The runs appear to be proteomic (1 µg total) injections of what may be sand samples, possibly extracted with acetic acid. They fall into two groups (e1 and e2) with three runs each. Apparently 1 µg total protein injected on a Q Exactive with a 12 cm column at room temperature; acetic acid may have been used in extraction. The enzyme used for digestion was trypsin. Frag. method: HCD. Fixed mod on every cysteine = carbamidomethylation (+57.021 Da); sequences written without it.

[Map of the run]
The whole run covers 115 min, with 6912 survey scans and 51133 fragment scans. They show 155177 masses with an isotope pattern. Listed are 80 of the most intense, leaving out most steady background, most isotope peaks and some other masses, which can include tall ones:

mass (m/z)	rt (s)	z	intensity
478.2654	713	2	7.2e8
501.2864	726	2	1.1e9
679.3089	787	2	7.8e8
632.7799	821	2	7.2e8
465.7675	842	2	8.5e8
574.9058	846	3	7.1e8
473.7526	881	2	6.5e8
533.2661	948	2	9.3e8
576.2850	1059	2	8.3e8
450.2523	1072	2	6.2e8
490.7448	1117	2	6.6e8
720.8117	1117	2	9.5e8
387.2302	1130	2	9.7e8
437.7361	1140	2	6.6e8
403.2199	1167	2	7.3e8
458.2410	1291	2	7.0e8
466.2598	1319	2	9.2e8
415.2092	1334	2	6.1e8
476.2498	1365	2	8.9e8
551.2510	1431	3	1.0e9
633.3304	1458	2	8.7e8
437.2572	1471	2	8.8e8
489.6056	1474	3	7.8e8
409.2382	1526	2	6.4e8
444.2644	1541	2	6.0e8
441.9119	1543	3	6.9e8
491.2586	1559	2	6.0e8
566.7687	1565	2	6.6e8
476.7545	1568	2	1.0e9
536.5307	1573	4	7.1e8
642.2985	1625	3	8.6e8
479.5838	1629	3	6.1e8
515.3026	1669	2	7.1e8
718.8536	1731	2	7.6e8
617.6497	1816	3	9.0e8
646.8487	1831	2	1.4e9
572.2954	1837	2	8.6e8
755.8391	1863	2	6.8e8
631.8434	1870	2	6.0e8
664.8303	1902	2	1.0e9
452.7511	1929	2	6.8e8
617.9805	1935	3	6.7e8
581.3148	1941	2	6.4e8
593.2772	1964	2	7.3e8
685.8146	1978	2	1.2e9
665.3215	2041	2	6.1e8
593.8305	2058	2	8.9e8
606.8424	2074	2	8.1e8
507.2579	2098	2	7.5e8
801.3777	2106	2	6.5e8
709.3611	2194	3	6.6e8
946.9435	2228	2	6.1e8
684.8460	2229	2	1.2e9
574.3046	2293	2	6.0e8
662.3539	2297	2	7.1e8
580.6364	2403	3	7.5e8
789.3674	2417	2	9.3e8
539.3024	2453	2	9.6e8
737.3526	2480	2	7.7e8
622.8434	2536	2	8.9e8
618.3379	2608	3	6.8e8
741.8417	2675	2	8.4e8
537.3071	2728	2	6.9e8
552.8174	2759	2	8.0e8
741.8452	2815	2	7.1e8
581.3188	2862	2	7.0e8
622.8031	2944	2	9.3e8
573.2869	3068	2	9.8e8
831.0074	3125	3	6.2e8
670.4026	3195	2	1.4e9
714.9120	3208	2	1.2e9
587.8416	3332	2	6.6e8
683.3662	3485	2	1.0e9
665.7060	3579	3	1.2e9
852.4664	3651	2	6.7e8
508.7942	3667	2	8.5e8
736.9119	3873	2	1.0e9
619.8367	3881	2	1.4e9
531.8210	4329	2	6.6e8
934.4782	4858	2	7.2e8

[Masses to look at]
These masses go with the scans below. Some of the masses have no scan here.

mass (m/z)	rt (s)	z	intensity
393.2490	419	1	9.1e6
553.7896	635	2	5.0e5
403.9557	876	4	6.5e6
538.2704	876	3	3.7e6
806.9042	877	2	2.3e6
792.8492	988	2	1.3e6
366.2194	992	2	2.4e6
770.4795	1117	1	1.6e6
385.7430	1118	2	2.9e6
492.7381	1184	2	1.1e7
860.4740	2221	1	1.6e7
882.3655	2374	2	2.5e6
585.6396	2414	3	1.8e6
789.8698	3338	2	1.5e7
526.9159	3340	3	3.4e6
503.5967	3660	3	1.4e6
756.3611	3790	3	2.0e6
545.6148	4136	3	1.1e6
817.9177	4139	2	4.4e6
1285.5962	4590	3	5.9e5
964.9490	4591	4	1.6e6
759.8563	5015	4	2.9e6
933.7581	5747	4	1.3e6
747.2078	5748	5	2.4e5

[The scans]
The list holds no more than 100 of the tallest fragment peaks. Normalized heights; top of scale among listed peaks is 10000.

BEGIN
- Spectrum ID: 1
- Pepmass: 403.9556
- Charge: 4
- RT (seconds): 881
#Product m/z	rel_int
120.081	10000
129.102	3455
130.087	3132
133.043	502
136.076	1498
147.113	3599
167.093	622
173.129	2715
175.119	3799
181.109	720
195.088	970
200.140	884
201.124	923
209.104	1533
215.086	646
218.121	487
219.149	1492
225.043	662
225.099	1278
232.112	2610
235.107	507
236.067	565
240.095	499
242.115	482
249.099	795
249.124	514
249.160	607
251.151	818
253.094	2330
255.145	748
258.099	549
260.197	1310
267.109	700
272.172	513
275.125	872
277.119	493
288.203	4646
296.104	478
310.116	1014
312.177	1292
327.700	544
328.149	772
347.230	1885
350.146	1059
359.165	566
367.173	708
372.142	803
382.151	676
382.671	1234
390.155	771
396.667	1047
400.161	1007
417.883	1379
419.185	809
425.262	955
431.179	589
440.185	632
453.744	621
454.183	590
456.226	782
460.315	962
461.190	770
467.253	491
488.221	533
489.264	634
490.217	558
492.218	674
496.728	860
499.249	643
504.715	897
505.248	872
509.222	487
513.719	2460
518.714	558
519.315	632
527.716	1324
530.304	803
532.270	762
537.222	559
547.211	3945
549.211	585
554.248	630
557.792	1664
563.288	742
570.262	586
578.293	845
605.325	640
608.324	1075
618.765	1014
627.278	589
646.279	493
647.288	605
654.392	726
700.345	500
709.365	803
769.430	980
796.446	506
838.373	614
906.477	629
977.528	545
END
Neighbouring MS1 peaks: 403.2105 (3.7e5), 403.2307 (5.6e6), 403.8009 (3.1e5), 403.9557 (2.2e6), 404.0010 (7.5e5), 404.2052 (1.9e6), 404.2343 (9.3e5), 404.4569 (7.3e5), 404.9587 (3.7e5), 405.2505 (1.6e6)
Hits:
- VFDHHAHDGHISLK, 0.99
Fragment annotation: 147.113 y1, 260.197 y2, 347.230 y3, 460.315 y4, 654.392 y6, 327.700 y6(2+), 769.430 y7, 906.477 y8, 453.744 y8(2+), 977.528 y9, 489.264 y9(2+), 557.792 y10(2+), 417.883 y11(3+), 456.226 y12(3+), 505.248 y13(3+), 129.102 y1-H2O, 130.087 y1-NH3, 219.149 a2, 310.116 internal HDG, 390.155 internal DHH, 400.161 internal FDH, 461.190 internal DHHA, 537.222 internal FDHH, 120.081 Imm-F

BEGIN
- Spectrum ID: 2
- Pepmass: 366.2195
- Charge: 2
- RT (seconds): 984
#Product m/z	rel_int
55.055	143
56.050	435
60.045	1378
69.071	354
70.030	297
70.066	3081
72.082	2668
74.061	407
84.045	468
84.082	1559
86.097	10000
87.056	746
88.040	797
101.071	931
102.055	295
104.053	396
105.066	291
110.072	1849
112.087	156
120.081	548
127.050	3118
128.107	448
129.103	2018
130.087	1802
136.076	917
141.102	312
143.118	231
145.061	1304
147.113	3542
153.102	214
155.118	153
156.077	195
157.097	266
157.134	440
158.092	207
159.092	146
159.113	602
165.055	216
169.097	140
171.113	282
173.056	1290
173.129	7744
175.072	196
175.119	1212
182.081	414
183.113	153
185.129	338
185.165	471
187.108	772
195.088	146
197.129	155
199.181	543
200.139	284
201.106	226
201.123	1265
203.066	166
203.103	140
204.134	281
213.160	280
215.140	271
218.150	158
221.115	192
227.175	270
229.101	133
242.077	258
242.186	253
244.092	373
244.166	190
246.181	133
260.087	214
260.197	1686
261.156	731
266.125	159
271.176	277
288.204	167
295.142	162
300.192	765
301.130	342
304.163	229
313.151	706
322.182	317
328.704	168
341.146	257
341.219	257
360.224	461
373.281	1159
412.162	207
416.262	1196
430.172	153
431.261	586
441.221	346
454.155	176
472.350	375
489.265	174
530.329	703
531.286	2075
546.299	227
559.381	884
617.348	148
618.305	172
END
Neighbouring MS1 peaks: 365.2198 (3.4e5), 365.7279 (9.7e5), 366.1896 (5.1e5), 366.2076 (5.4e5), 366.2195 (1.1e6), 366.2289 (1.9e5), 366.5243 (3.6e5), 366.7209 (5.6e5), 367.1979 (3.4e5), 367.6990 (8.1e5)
Hits:
- GDSVILK, 0.98
Fragment annotation: 147.113 y1, 260.197 y2, 373.281 y3, 472.350 y4, 559.381 y5, 173.056 b2, 260.087 b3, 129.103 y1-H2O, 130.087 y1-NH3, 242.186 y2-H2O, 328.704 y6-H2O(2+), 242.077 b3-H2O, 341.146 b4-H2O, 145.061 a2, 300.192 internal SVI, 60.045 Imm-S, 72.082 Imm-V, 84.082 Imm-K-NH3, 86.097 Imm-L/I, 88.040 Imm-D

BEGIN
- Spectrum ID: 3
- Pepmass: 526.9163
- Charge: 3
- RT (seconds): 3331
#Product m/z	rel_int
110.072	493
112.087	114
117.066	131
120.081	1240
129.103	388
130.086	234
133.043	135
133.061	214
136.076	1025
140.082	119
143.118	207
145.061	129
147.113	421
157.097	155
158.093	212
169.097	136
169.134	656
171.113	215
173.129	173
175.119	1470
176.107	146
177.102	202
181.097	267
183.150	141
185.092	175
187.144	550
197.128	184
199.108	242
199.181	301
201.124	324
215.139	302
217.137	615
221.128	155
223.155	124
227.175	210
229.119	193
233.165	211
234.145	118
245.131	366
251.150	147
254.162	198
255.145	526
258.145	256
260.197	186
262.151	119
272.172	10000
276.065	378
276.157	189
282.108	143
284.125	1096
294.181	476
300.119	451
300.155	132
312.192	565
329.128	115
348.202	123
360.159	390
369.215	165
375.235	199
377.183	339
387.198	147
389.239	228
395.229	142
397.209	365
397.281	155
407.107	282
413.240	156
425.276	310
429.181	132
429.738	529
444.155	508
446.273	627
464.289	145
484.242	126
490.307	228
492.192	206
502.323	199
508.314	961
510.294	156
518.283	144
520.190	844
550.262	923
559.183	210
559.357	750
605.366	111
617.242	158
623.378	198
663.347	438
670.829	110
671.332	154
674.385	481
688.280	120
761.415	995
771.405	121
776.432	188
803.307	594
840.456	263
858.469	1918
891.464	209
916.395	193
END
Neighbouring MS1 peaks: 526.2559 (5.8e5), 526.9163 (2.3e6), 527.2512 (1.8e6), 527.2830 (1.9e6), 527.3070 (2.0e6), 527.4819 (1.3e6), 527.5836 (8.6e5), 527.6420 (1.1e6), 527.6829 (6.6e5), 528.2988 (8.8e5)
Hits:
- IMDCPADLIYDPR, 0.99
Fragment annotation: 175.119 y1, 272.172 y2, 387.198 y3, 550.262 y4, 663.347 y5, 776.432 y6, 891.464 y7, 245.131 b2, 360.159 b3, 520.190 b4, 617.242 b5, 688.280 b6, 803.307 b7, 916.395 b8, 158.093 y1-NH3, 254.162 y2-H2O, 255.145 y2-NH3, 217.137 a2, 492.192 a4, 169.097 internal PA, 199.181 internal LI-CO, 201.124 internal DL-CO, 227.175 internal LI, 229.119 internal DL, 276.065 internal DC, 284.125 internal PAD, 300.155 internal ADL, 329.128 internal CPA, 397.209 internal PADL, 407.107 internal MDC, 413.240 internal ADLI, 444.155 internal DCPA, 510.294 internal PADLI, 112.087 Imm-R-NH3, 133.043 Imm-C(cam), 136.076 Imm-Y

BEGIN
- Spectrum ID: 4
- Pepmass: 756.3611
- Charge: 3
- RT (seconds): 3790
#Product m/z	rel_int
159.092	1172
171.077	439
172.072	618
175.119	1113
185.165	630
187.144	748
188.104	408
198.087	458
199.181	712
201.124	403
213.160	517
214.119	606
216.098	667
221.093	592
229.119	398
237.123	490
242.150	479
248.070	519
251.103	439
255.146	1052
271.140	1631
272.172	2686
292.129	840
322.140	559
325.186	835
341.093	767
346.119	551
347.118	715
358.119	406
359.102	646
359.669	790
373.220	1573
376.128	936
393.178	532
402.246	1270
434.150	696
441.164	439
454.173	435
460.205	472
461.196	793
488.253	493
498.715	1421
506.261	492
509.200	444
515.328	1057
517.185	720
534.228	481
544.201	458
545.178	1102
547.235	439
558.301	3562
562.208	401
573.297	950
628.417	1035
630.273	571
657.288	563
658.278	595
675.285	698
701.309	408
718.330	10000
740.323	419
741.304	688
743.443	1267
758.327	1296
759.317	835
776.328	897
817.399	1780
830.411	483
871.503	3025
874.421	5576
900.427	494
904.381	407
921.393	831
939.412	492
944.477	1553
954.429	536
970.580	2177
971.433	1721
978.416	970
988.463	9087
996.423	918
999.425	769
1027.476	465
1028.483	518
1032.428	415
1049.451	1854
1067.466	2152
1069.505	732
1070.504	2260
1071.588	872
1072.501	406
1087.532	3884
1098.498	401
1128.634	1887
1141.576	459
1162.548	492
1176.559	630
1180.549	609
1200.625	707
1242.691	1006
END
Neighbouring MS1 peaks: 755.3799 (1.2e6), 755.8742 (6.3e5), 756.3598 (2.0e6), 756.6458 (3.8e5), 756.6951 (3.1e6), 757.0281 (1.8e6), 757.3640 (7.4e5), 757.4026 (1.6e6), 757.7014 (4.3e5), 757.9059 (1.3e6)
Hits:
- QSCWLTYGAIVNGVCGQTPR, 0.99
Fragment annotation: 175.119 y1, 272.172 y2, 373.220 y3, 558.301 y5, 718.330 y6, 359.669 y6(2+), 817.399 y7, 874.421 y8, 988.463 y9, 1087.532 y10, 1200.625 y11, 216.098 b2, 376.128 b3, 562.208 b4, 939.412 b7, 996.423 b8, 1067.466 b9, 1180.549 b10, 255.146 y2-NH3, 271.140 y5-NH3(2+), 701.309 y6-NH3, 971.433 y9-NH3, 1070.504 y10-NH3, 198.087 b2-H2O, 358.119 b3-H2O, 359.102 b3-NH3, 544.201 b4-H2O, 545.178 b4-NH3, 657.288 b5-H2O, 758.327 b6-H2O, 759.317 b6-NH3, 921.393 b7-H2O, 978.416 b8-H2O, 1049.451 b9-H2O, 188.104 a2, 172.072 internal NG, 185.165 internal IV-CO, 213.160 internal IV, 214.119 internal VN, 221.093 internal YG, 242.150 internal GAI, 248.070 internal SC, 292.129 internal YGA, 322.140 internal TYG, 346.119 internal CGQ, 347.118 internal CW, 393.178 internal TYGA, 434.150 internal SCW, 460.205 internal CWL, 547.235 internal SCWL, 159.092 Imm-W

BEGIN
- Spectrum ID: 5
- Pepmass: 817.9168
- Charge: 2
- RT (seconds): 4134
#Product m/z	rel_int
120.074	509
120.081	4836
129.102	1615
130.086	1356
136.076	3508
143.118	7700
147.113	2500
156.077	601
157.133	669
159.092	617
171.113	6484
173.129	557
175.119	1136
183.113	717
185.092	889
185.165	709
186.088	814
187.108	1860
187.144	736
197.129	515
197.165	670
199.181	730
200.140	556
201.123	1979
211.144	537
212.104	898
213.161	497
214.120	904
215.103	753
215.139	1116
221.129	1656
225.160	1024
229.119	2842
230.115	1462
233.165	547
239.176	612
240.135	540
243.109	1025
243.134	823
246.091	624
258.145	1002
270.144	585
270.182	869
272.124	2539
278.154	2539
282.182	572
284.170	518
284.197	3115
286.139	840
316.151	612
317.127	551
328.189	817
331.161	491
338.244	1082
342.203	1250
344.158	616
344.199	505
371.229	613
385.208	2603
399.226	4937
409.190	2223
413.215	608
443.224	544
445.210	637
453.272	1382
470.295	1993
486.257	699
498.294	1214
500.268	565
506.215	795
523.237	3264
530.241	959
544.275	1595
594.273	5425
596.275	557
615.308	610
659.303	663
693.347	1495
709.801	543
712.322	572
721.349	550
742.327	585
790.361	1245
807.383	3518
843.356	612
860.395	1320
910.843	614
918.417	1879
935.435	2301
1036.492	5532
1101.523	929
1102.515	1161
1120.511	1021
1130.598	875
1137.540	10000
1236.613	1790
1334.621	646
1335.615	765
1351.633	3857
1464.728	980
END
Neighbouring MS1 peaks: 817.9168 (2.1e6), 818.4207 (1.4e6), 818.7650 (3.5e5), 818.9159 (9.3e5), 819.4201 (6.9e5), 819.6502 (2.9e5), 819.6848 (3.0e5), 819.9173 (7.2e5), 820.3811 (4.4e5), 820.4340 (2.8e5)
Hits:
- GLLDVTTQNVANMMK, 0.99
Fragment annotation: 147.113 y1, 278.154 y2, 409.190 y3, 523.237 y4, 594.273 y5, 693.347 y6, 807.383 y7, 935.435 y8, 1036.492 y9, 1137.540 y10, 1236.613 y11, 1351.633 y12, 1464.728 y13, 171.113 b2, 284.197 b3, 399.226 b4, 498.294 b5, 129.102 y1-H2O, 130.086 y1-NH3, 506.215 y4-NH3, 790.361 y7-NH3, 918.417 y8-NH3, 1120.511 y10-NH3, 1334.621 y12-NH3, 143.118 a2, 371.229 a4, 470.295 a5, 173.129 internal VT-CO, 183.113 internal VT-H2O, 186.088 internal AN, 187.108 internal DV-CO, 201.123 internal VT, 212.104 internal TQ-H2O, 214.120 internal NV, 215.103 internal DV, 229.119 internal LD, 230.115 internal TQ, 243.109 internal QN, 246.091 internal NM, 316.151 internal DVT, 317.127 internal ANM, 328.189 internal LDV, 331.161 internal TTQ, 342.203 internal LLD, 344.158 internal TQN, 413.215 internal QNVA, 443.224 internal TQNV, 1335.615 y12-NH3 isotope

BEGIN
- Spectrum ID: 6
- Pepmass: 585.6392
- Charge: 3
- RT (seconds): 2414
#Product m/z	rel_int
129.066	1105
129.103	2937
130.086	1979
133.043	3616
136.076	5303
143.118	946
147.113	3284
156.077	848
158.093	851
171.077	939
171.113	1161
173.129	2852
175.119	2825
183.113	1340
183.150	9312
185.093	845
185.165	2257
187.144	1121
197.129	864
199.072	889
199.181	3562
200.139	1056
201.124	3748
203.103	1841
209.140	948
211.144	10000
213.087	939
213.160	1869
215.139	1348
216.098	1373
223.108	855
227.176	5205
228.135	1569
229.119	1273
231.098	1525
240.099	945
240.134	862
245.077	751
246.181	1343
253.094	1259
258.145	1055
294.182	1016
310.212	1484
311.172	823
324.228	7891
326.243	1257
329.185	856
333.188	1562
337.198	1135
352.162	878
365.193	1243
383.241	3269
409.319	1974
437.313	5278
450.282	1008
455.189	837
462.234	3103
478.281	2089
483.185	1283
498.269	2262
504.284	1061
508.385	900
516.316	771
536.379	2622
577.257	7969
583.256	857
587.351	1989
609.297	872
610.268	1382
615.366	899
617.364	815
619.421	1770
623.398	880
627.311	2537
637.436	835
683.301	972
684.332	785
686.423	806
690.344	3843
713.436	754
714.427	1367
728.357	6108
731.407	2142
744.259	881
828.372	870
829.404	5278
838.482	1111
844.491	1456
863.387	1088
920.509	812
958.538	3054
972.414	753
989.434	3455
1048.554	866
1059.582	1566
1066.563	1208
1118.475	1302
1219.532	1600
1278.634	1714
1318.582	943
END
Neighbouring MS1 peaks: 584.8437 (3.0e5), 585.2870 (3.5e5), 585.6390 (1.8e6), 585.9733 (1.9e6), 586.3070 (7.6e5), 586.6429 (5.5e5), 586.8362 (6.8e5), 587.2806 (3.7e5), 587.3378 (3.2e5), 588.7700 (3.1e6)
Hits:
- PLLLVTECTTEDHVK, 0.99
Fragment annotation: 147.113 y1, 246.181 y2, 383.241 y3, 498.269 y4, 627.311 y5, 728.357 y6, 829.404 y7, 989.434 y8, 1118.475 y9, 1219.532 y10, 610.268 y10(2+), 1318.582 y11, 211.144 b2, 324.228 b3, 437.313 b4, 536.379 b5, 637.436 b6, 129.103 y1-H2O, 130.086 y1-NH3, 609.297 y5-H2O, 972.414 y8-NH3, 619.421 b6-H2O, 183.150 a2, 409.319 a4, 508.385 a5, 326.243 internal LLV, 352.162 internal DHV, 483.185 internal TEDH, 133.043 Imm-C(cam)

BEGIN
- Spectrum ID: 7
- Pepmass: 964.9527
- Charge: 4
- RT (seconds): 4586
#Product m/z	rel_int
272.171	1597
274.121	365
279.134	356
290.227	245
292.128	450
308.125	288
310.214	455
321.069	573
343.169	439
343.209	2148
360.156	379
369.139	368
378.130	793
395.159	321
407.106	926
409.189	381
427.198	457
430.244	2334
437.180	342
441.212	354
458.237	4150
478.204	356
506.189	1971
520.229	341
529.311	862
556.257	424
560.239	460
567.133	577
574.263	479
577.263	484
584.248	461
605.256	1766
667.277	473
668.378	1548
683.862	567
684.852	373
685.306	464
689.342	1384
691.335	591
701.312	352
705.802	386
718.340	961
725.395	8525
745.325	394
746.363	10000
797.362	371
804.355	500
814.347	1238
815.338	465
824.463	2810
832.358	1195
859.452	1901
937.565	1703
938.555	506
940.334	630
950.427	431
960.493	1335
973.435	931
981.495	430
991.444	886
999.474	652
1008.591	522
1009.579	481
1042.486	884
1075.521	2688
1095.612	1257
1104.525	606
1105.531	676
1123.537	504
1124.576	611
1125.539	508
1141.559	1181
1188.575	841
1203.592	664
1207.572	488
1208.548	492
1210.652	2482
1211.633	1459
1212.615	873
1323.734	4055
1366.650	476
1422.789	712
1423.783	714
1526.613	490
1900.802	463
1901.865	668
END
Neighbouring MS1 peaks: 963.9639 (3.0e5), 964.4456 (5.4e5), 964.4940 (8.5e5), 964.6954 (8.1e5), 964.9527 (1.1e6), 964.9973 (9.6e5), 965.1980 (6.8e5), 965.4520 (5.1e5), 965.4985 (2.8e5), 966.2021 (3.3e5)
Hits:
- FGSYFTEPLVAGLDDTNKPYICCMDTIGCVSAPR isolated at M+2, 0.85
- other, 0.15
Fragment annotation: 272.171 y2, 343.209 y3, 430.244 y4, 529.311 y5, 689.342 y6, 746.363 y7, 859.452 y8, 960.493 y9, 1075.521 y10, 1526.613 y13, 950.427 y16(2+), 292.128 b3, 832.358 b7, 1042.486 b9, 1141.559 b10, 1212.615 b11, 274.121 b3-H2O, 437.180 b4-H2O, 584.248 b5-H2O, 685.306 b6-H2O, 814.347 b7-H2O, 1123.537 b10-H2O, 804.355 a7, 308.125 internal GSY, 310.214 internal PLV, 407.106 internal CMD

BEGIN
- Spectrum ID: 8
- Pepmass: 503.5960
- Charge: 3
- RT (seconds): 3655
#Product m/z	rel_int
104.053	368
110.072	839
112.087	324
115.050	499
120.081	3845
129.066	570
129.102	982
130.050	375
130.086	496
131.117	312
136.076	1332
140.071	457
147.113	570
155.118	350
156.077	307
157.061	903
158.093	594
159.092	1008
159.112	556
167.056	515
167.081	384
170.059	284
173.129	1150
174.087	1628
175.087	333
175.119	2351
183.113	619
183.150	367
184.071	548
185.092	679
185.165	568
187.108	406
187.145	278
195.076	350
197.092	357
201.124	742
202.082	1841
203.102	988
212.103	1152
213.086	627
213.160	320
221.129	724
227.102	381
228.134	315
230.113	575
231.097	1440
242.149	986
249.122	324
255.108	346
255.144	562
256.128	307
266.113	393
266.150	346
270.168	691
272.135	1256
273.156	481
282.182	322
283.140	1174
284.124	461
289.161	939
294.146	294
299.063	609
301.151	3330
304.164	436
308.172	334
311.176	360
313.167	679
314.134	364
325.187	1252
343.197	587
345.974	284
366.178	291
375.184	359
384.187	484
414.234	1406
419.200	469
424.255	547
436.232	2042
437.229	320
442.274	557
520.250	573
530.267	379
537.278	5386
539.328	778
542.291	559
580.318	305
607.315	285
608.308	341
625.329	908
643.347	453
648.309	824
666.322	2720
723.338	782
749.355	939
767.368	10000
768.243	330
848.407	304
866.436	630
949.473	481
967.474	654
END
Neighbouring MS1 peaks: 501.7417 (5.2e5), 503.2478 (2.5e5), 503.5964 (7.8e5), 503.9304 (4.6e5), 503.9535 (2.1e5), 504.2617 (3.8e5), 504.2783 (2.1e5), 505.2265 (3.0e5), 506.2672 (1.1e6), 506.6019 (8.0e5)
Hits:
- NSVLQTVTETFNR, 0.99
Fragment annotation: 175.119 y1, 289.161 y2, 436.232 y3, 537.278 y4, 666.322 y5, 767.368 y6, 384.187 y6(2+), 866.436 y7, 202.082 b2, 301.151 b3, 414.234 b4, 542.291 b5, 643.347 b6, 158.093 y1-NH3, 272.135 y2-NH3, 419.200 y3-NH3, 520.250 y4-NH3, 648.309 y5-H2O, 749.355 y6-H2O, 375.184 y6-H2O(2+), 949.473 y8-H2O, 184.071 b2-H2O, 283.140 b3-H2O, 284.124 b3-NH3, 625.329 b6-H2O, 174.087 a2, 273.156 a3, 159.112 internal SV-CO, 173.129 internal TV-CO, 183.113 internal TV-H2O, 185.165 internal VL-CO, 187.108 internal SV, 201.124 internal TV, 203.102 internal TE-CO, 212.103 internal QT-H2O, 213.086 internal TE-H2O, 213.160 internal VL, 221.129 internal TF-CO, 230.113 internal QT, 231.097 internal TE, 242.149 internal LQ, 249.122 internal TF, 325.187 internal LQT-H2O, 343.197 internal LQT, 112.087 Imm-R-NH3, 120.081 Imm-F

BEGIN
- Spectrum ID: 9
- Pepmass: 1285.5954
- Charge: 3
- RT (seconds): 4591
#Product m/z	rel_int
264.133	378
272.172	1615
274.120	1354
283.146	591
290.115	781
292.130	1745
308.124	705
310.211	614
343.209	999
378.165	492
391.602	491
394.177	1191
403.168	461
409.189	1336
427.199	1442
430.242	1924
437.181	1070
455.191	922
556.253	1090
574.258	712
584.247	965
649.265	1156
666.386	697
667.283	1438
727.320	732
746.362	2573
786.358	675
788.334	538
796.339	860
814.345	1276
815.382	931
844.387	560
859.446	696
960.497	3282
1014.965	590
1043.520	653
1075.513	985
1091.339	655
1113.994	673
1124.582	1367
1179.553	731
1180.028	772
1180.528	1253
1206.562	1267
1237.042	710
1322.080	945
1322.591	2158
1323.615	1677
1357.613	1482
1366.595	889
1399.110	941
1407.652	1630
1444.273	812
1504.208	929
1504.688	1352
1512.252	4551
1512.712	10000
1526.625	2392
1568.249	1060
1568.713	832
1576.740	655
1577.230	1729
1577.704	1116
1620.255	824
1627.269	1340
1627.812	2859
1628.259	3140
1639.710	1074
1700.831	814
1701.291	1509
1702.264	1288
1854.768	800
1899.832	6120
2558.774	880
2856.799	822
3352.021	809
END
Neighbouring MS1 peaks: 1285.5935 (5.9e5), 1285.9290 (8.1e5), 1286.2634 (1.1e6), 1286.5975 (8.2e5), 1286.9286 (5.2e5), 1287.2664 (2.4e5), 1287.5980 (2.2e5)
Hits:
- FGSYFTEPLVAGLDDTNKPYICCMDTIGCVSAPR, 0.99
Fragment annotation: 272.172 y2, 343.209 y3, 430.242 y4, 746.362 y7, 859.446 y8, 960.497 y9, 1075.513 y10, 1206.562 y11, 1366.595 y12, 1526.625 y13, 1639.710 y14, 1899.832 y16, 1237.042 y21(2+), 1322.080 y23(2+), 1357.613 y24(2+), 1576.740 y28(2+), 1627.269 y29(2+), 292.130 b3, 455.191 b4, 274.120 b3-H2O, 437.181 b4-H2O, 584.247 b5-H2O, 814.345 b7-H2O, 264.133 a3, 427.199 a4, 290.115 internal GSY-H2O, 308.124 internal GSY, 310.211 internal PLV, 378.165 internal FTE, 1322.591 y23(2+) isotope, 1577.230 y28(2+) isotope

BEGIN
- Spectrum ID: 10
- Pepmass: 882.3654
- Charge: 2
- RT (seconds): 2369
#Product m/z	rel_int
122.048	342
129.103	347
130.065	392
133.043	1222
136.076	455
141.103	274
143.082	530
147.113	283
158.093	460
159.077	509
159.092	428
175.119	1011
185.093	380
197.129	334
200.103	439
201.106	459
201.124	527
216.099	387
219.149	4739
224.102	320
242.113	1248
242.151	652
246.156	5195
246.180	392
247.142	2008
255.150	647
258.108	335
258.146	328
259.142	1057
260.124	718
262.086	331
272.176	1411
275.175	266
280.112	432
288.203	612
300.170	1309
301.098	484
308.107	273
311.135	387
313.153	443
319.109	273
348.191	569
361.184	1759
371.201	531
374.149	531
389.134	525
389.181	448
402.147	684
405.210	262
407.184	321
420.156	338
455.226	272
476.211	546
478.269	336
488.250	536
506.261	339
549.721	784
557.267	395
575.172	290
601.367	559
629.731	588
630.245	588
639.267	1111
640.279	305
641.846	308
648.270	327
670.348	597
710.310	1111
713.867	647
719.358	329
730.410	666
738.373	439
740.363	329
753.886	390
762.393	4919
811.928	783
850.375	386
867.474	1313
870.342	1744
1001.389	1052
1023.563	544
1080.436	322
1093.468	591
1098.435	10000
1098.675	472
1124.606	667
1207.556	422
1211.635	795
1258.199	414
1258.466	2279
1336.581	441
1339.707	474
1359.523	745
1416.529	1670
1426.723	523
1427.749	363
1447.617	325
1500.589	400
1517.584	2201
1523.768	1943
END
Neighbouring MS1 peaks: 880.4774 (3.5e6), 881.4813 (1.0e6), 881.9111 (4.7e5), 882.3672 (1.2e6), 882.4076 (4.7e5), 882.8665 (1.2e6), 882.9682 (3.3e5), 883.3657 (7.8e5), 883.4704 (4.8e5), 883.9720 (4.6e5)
Hits:
- FVTGTCPMCAYDDAR, 0.99
Fragment annotation: 175.119 y1, 246.156 y2, 361.184 y3, 476.211 y4, 639.267 y5, 710.310 y6, 870.342 y7, 1001.389 y8, 1098.435 y9, 549.721 y9(2+), 1258.466 y10, 629.731 y10(2+), 1359.523 y11, 1416.529 y12, 1517.584 y13, 247.142 b2, 348.191 b3, 405.210 b4, 506.261 b5, 158.093 y1-NH3, 1080.436 y9-H2O, 488.250 b5-H2O, 219.149 a2, 478.269 a5, 159.077 internal TG, 201.124 internal VT, 242.113 internal TGT-H2O, 258.146 internal VTG, 260.124 internal TGT, 262.086 internal TC, 301.098 internal GTC-H2O, 319.109 internal GTC, 389.134 internal CPM, 420.156 internal TGTC, 133.043 Imm-C(cam), 136.076 Imm-Y
Likely interfering peptide: AAVPSGASTGVHEALELR, 2+, precursor 882.97. Ions: 143.082 b2, 242.151 b3, 288.203 y2, 601.367 y5, 730.410 y6, 867.474 y7, 1023.563 y9, 1124.606 y10, 1211.635 y11, 1426.723 y14

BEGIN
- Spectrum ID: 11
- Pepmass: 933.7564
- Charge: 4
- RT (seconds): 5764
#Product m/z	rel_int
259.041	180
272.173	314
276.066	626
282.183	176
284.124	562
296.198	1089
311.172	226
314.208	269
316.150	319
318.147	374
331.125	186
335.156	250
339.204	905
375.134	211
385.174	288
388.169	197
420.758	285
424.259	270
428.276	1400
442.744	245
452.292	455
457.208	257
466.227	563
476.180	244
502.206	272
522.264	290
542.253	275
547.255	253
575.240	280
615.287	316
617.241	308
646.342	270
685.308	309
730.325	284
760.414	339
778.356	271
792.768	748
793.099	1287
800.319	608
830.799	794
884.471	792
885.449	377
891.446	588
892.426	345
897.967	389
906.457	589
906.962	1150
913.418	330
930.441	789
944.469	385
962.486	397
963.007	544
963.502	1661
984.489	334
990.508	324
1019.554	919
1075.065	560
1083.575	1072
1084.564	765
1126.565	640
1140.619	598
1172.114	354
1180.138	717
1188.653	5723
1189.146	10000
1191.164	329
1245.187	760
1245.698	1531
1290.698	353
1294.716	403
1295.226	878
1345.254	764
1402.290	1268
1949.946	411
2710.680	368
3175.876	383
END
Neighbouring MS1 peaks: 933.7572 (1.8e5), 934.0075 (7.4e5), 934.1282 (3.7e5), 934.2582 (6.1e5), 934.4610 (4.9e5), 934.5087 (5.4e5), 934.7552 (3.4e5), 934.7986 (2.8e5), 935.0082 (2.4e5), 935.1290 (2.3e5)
Hits:
- TVDCVQNILTVIPLQLLSYHIAELNGANVDRPR, 0.99
Fragment annotation: 272.173 y2, 428.276 y3, 884.471 y8, 442.744 y8(2+), 906.457 y16(2+), 963.007 y17(2+), 1019.554 y18(2+), 1083.575 y19(2+), 760.414 y20(3+), 1188.653 y21(2+), 792.768 y21(3+), 1245.187 y22(2+), 1294.716 y23(2+), 1345.254 y24(2+), 316.150 b3, 476.180 b4, 575.240 b5, 930.441 b8, 1075.065 y19-NH3(2+), 1180.138 y21-NH3(2+), 685.308 b6-H2O, 800.319 b7-NH3, 913.418 b8-NH3, 1126.565 b10-H2O, 547.255 a5, 296.198 internal LTV-H2O, 314.208 internal LTV, 339.204 internal PLQ, 375.134 internal VDC, 502.206 internal CVQN, 793.099 y21(3+) isotope, 906.962 y16(2+) isotope, 1189.146 y21(2+) isotope, 1245.698 y22(2+) isotope, 1295.226 y23(2+) isotope

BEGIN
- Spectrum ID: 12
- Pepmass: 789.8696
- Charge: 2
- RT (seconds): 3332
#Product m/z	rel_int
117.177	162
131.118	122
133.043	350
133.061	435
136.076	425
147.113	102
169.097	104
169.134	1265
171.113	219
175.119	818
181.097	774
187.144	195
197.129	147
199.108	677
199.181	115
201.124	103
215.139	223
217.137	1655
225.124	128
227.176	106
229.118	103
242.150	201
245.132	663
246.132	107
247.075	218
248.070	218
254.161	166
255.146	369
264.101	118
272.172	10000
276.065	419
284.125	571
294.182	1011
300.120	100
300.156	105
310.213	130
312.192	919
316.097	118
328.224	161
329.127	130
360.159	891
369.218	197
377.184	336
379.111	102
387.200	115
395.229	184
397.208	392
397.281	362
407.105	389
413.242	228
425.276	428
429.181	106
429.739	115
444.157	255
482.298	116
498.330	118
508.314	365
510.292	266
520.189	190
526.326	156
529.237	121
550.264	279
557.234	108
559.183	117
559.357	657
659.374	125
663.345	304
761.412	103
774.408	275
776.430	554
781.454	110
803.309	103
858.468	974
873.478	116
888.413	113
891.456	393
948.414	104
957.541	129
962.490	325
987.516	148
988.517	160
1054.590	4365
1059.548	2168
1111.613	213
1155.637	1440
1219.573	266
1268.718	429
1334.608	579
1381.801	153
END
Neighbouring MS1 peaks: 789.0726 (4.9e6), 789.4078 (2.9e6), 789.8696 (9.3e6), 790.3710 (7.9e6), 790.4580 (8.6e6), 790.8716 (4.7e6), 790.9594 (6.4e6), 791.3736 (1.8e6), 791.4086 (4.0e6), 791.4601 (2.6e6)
The same neutral mass as scan 3, at another charge and at about the same time. Shared peaks include that scan's b7, y1, y2, y3, y4, y5, y6 and y7.
Hits:
- IMDCPADLIYDPR, 0.99
Fragment annotation: 175.119 y1, 272.172 y2, 387.200 y3, 550.264 y4, 663.345 y5, 776.430 y6, 891.456 y7, 962.490 y8, 1059.548 y9, 1219.573 y10, 1334.608 y11, 245.132 b2, 360.159 b3, 520.189 b4, 803.309 b7, 254.161 y2-H2O, 255.146 y2-NH3, 217.137 a2, 169.097 internal PA, 199.181 internal LI-CO, 201.124 internal DL-CO, 227.176 internal LI, 229.118 internal DL, 247.075 internal MD, 248.070 internal DC-CO, 276.065 internal DC, 284.125 internal PAD, 300.156 internal ADL, 329.127 internal CPA, 397.208 internal PADL, 407.105 internal MDC, 413.242 internal ADLI, 444.157 internal DCPA, 510.292 internal PADLI, 133.043 Imm-C(cam), 136.076 Imm-Y

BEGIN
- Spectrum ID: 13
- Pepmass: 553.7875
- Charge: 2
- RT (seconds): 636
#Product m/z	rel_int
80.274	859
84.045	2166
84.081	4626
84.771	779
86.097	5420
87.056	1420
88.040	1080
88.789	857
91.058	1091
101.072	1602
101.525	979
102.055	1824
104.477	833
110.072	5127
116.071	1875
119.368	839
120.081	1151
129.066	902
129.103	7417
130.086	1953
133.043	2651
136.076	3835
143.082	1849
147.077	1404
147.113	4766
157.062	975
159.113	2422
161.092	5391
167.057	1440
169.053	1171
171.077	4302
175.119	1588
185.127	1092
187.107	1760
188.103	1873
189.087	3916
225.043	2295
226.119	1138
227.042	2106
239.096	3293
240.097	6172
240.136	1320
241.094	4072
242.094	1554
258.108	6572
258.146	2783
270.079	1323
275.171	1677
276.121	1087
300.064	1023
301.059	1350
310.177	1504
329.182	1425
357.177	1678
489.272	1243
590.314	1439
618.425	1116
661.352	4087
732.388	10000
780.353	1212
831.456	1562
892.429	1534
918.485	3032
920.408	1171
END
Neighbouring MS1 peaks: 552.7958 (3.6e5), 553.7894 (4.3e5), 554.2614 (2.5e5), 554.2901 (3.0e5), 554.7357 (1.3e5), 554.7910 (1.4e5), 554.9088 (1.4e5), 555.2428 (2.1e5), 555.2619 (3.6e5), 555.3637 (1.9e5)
Hits:
- TSSVAATDVQK, 0.99
Fragment annotation: 147.113 y1, 275.171 y2, 489.272 y4, 590.314 y5, 661.352 y6, 732.388 y7, 831.456 y8, 918.485 y9, 189.087 b2, 276.121 b3, 129.103 y1-H2O, 130.086 y1-NH3, 258.146 y2-NH3, 171.077 b2-H2O, 258.108 b3-H2O, 357.177 b4-H2O, 161.092 a2, 329.182 internal SVAA, 84.045 Imm-Q-NH3, 84.081 Imm-K-NH3, 88.040 Imm-D, 101.072 Imm-Q

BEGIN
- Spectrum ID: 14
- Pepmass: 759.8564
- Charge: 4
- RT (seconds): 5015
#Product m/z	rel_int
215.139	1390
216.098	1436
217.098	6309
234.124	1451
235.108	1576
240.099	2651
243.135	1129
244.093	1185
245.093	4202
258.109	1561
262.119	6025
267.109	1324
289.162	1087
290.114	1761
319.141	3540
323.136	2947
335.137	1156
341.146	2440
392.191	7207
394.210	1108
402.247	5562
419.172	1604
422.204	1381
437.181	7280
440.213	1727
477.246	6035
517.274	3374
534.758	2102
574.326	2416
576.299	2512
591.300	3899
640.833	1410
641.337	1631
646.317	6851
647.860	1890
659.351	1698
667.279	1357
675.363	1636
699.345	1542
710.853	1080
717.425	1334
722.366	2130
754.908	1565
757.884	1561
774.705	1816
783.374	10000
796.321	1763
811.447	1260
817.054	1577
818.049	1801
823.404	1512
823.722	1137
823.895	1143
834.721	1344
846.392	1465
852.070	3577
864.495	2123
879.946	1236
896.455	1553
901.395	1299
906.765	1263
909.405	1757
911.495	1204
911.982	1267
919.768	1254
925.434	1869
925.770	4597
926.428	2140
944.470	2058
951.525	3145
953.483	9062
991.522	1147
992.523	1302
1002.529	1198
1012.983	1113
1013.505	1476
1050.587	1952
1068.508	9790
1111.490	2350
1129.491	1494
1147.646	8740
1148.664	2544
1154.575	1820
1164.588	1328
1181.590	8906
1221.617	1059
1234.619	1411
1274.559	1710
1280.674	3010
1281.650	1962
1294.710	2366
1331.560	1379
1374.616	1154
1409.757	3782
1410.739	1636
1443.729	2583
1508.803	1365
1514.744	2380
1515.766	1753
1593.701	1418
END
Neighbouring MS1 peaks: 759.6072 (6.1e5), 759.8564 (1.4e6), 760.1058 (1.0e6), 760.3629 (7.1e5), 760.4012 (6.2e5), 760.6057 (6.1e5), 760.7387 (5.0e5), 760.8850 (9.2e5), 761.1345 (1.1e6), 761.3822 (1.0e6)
Hits:
- FNGYSQQDAHELMAYVLDGLHEDLNR isolated at M+1, 0.85
- other, 0.15
Fragment annotation: 289.162 y2, 402.247 y3, 517.274 y4, 646.317 y5, 783.374 y6, 392.191 y6(2+), 896.455 y7, 953.483 y8, 477.246 y8(2+), 1068.508 y9, 534.758 y9(2+), 1181.590 y10, 591.300 y10(2+), 640.833 y11(2+), 1443.729 y12, 722.366 y12(2+), 757.884 y13(2+), 823.404 y14(2+), 879.946 y15(2+), 944.470 y16(2+), 699.345 y18(3+), 852.070 y22(3+), 925.434 y24(3+), 262.119 b2, 319.141 b3, 245.093 b2-NH3, 234.124 a2, 215.139 internal EL-CO, 216.098 internal SQ, 235.108 internal AY, 243.135 internal EL, 244.093 internal QD, 267.109 internal HE, 335.137 internal NGY, 641.337 y11(2+) isotope, 925.770 y24(3+) isotope

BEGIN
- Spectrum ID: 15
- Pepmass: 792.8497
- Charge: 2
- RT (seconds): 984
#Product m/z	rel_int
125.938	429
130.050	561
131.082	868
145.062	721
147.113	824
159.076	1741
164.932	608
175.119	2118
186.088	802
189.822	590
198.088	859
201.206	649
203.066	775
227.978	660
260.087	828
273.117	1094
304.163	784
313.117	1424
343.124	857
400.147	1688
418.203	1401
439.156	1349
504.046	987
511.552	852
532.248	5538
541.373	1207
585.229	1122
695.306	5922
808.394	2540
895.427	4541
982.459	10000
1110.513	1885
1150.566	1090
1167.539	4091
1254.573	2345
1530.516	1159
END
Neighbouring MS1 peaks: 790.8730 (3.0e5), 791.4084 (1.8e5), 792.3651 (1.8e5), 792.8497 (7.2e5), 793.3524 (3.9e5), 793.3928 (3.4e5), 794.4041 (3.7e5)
Hits:
- GTGDSGQSSLYNNER, 0.99
Fragment annotation: 175.119 y1, 304.163 y2, 418.203 y3, 532.248 y4, 695.306 y5, 808.394 y6, 895.427 y7, 982.459 y8, 1110.513 y9, 1167.539 y10, 1254.573 y11, 159.076 b2, 198.088 b3-H2O, 313.117 b4-H2O, 400.147 b5-H2O, 585.229 b7-H2O, 131.082 a2, 145.062 internal SG, 186.088 internal GQ, 203.066 internal DS, 260.087 internal GDS

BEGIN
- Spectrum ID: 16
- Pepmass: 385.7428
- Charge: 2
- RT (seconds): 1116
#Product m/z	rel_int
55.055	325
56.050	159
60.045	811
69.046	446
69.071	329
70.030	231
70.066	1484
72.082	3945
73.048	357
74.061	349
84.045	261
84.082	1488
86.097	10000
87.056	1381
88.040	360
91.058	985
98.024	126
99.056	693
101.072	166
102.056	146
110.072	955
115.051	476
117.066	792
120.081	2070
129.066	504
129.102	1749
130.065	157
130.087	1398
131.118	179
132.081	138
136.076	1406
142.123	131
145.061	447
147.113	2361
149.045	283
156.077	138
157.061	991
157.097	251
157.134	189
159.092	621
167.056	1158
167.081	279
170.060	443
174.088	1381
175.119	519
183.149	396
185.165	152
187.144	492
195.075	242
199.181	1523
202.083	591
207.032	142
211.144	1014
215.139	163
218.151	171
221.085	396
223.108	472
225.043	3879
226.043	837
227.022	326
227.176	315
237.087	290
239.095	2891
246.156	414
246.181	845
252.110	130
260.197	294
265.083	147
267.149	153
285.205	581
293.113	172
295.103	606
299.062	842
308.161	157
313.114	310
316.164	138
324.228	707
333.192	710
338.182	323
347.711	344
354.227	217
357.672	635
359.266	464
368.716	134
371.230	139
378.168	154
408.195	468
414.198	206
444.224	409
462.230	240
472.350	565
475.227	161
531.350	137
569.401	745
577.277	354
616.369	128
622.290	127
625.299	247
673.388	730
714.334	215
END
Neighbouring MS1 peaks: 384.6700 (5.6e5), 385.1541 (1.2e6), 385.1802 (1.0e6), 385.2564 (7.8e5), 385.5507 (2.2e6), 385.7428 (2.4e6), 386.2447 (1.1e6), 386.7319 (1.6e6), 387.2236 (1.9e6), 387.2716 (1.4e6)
Hits:
- NSPLIVK, 0.98
Fragment annotation: 147.113 y1, 246.181 y2, 359.266 y3, 472.350 y4, 569.401 y5, 285.205 y5(2+), 202.083 b2, 129.102 y1-H2O, 130.087 y1-NH3, 87.056 a1, 174.088 a2, 324.228 internal PLI, 60.045 Imm-S, 70.066 Imm-P, 72.082 Imm-V, 84.082 Imm-K-NH3, 86.097 Imm-L/I

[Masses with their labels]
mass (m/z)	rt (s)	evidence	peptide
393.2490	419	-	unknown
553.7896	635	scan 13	TSSVAATDVQK
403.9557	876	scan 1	VFDHHAHDGHISLK
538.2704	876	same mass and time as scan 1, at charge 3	VFDHHAHDGHISLK
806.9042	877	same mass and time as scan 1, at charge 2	VFDHHAHDGHISLK
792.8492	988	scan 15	GTGDSGQSSLYNNER
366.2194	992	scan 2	GDSVILK
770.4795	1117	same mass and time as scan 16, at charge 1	NSPLIVK
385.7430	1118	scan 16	NSPLIVK
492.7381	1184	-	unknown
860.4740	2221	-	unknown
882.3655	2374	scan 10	FVTGTCPMCAYDDAR
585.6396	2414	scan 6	PLLLVTECTTEDHVK
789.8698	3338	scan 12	IMDCPADLIYDPR
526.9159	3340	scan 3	IMDCPADLIYDPR
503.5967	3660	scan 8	NSVLQTVTETFNR
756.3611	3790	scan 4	QSCWLTYGAIVNGVCGQTPR
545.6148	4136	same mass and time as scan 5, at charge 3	GLLDVTTQNVANMMK
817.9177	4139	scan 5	GLLDVTTQNVANMMK
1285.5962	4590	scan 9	FGSYFTEPLVAGLDDTNKPYICCMDTIGCVSAPR
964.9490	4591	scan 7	FGSYFTEPLVAGLDDTNKPYICCMDTIGCVSAPR isolated at M+2
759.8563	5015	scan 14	FNGYSQQDAHELMAYVLDGLHEDLNR isolated at M+1
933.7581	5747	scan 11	TVDCVQNILTVIPLQLLSYHIAELNGANVDRPR
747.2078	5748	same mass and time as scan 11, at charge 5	TVDCVQNILTVIPLQLLSYHIAELNGANVDRPR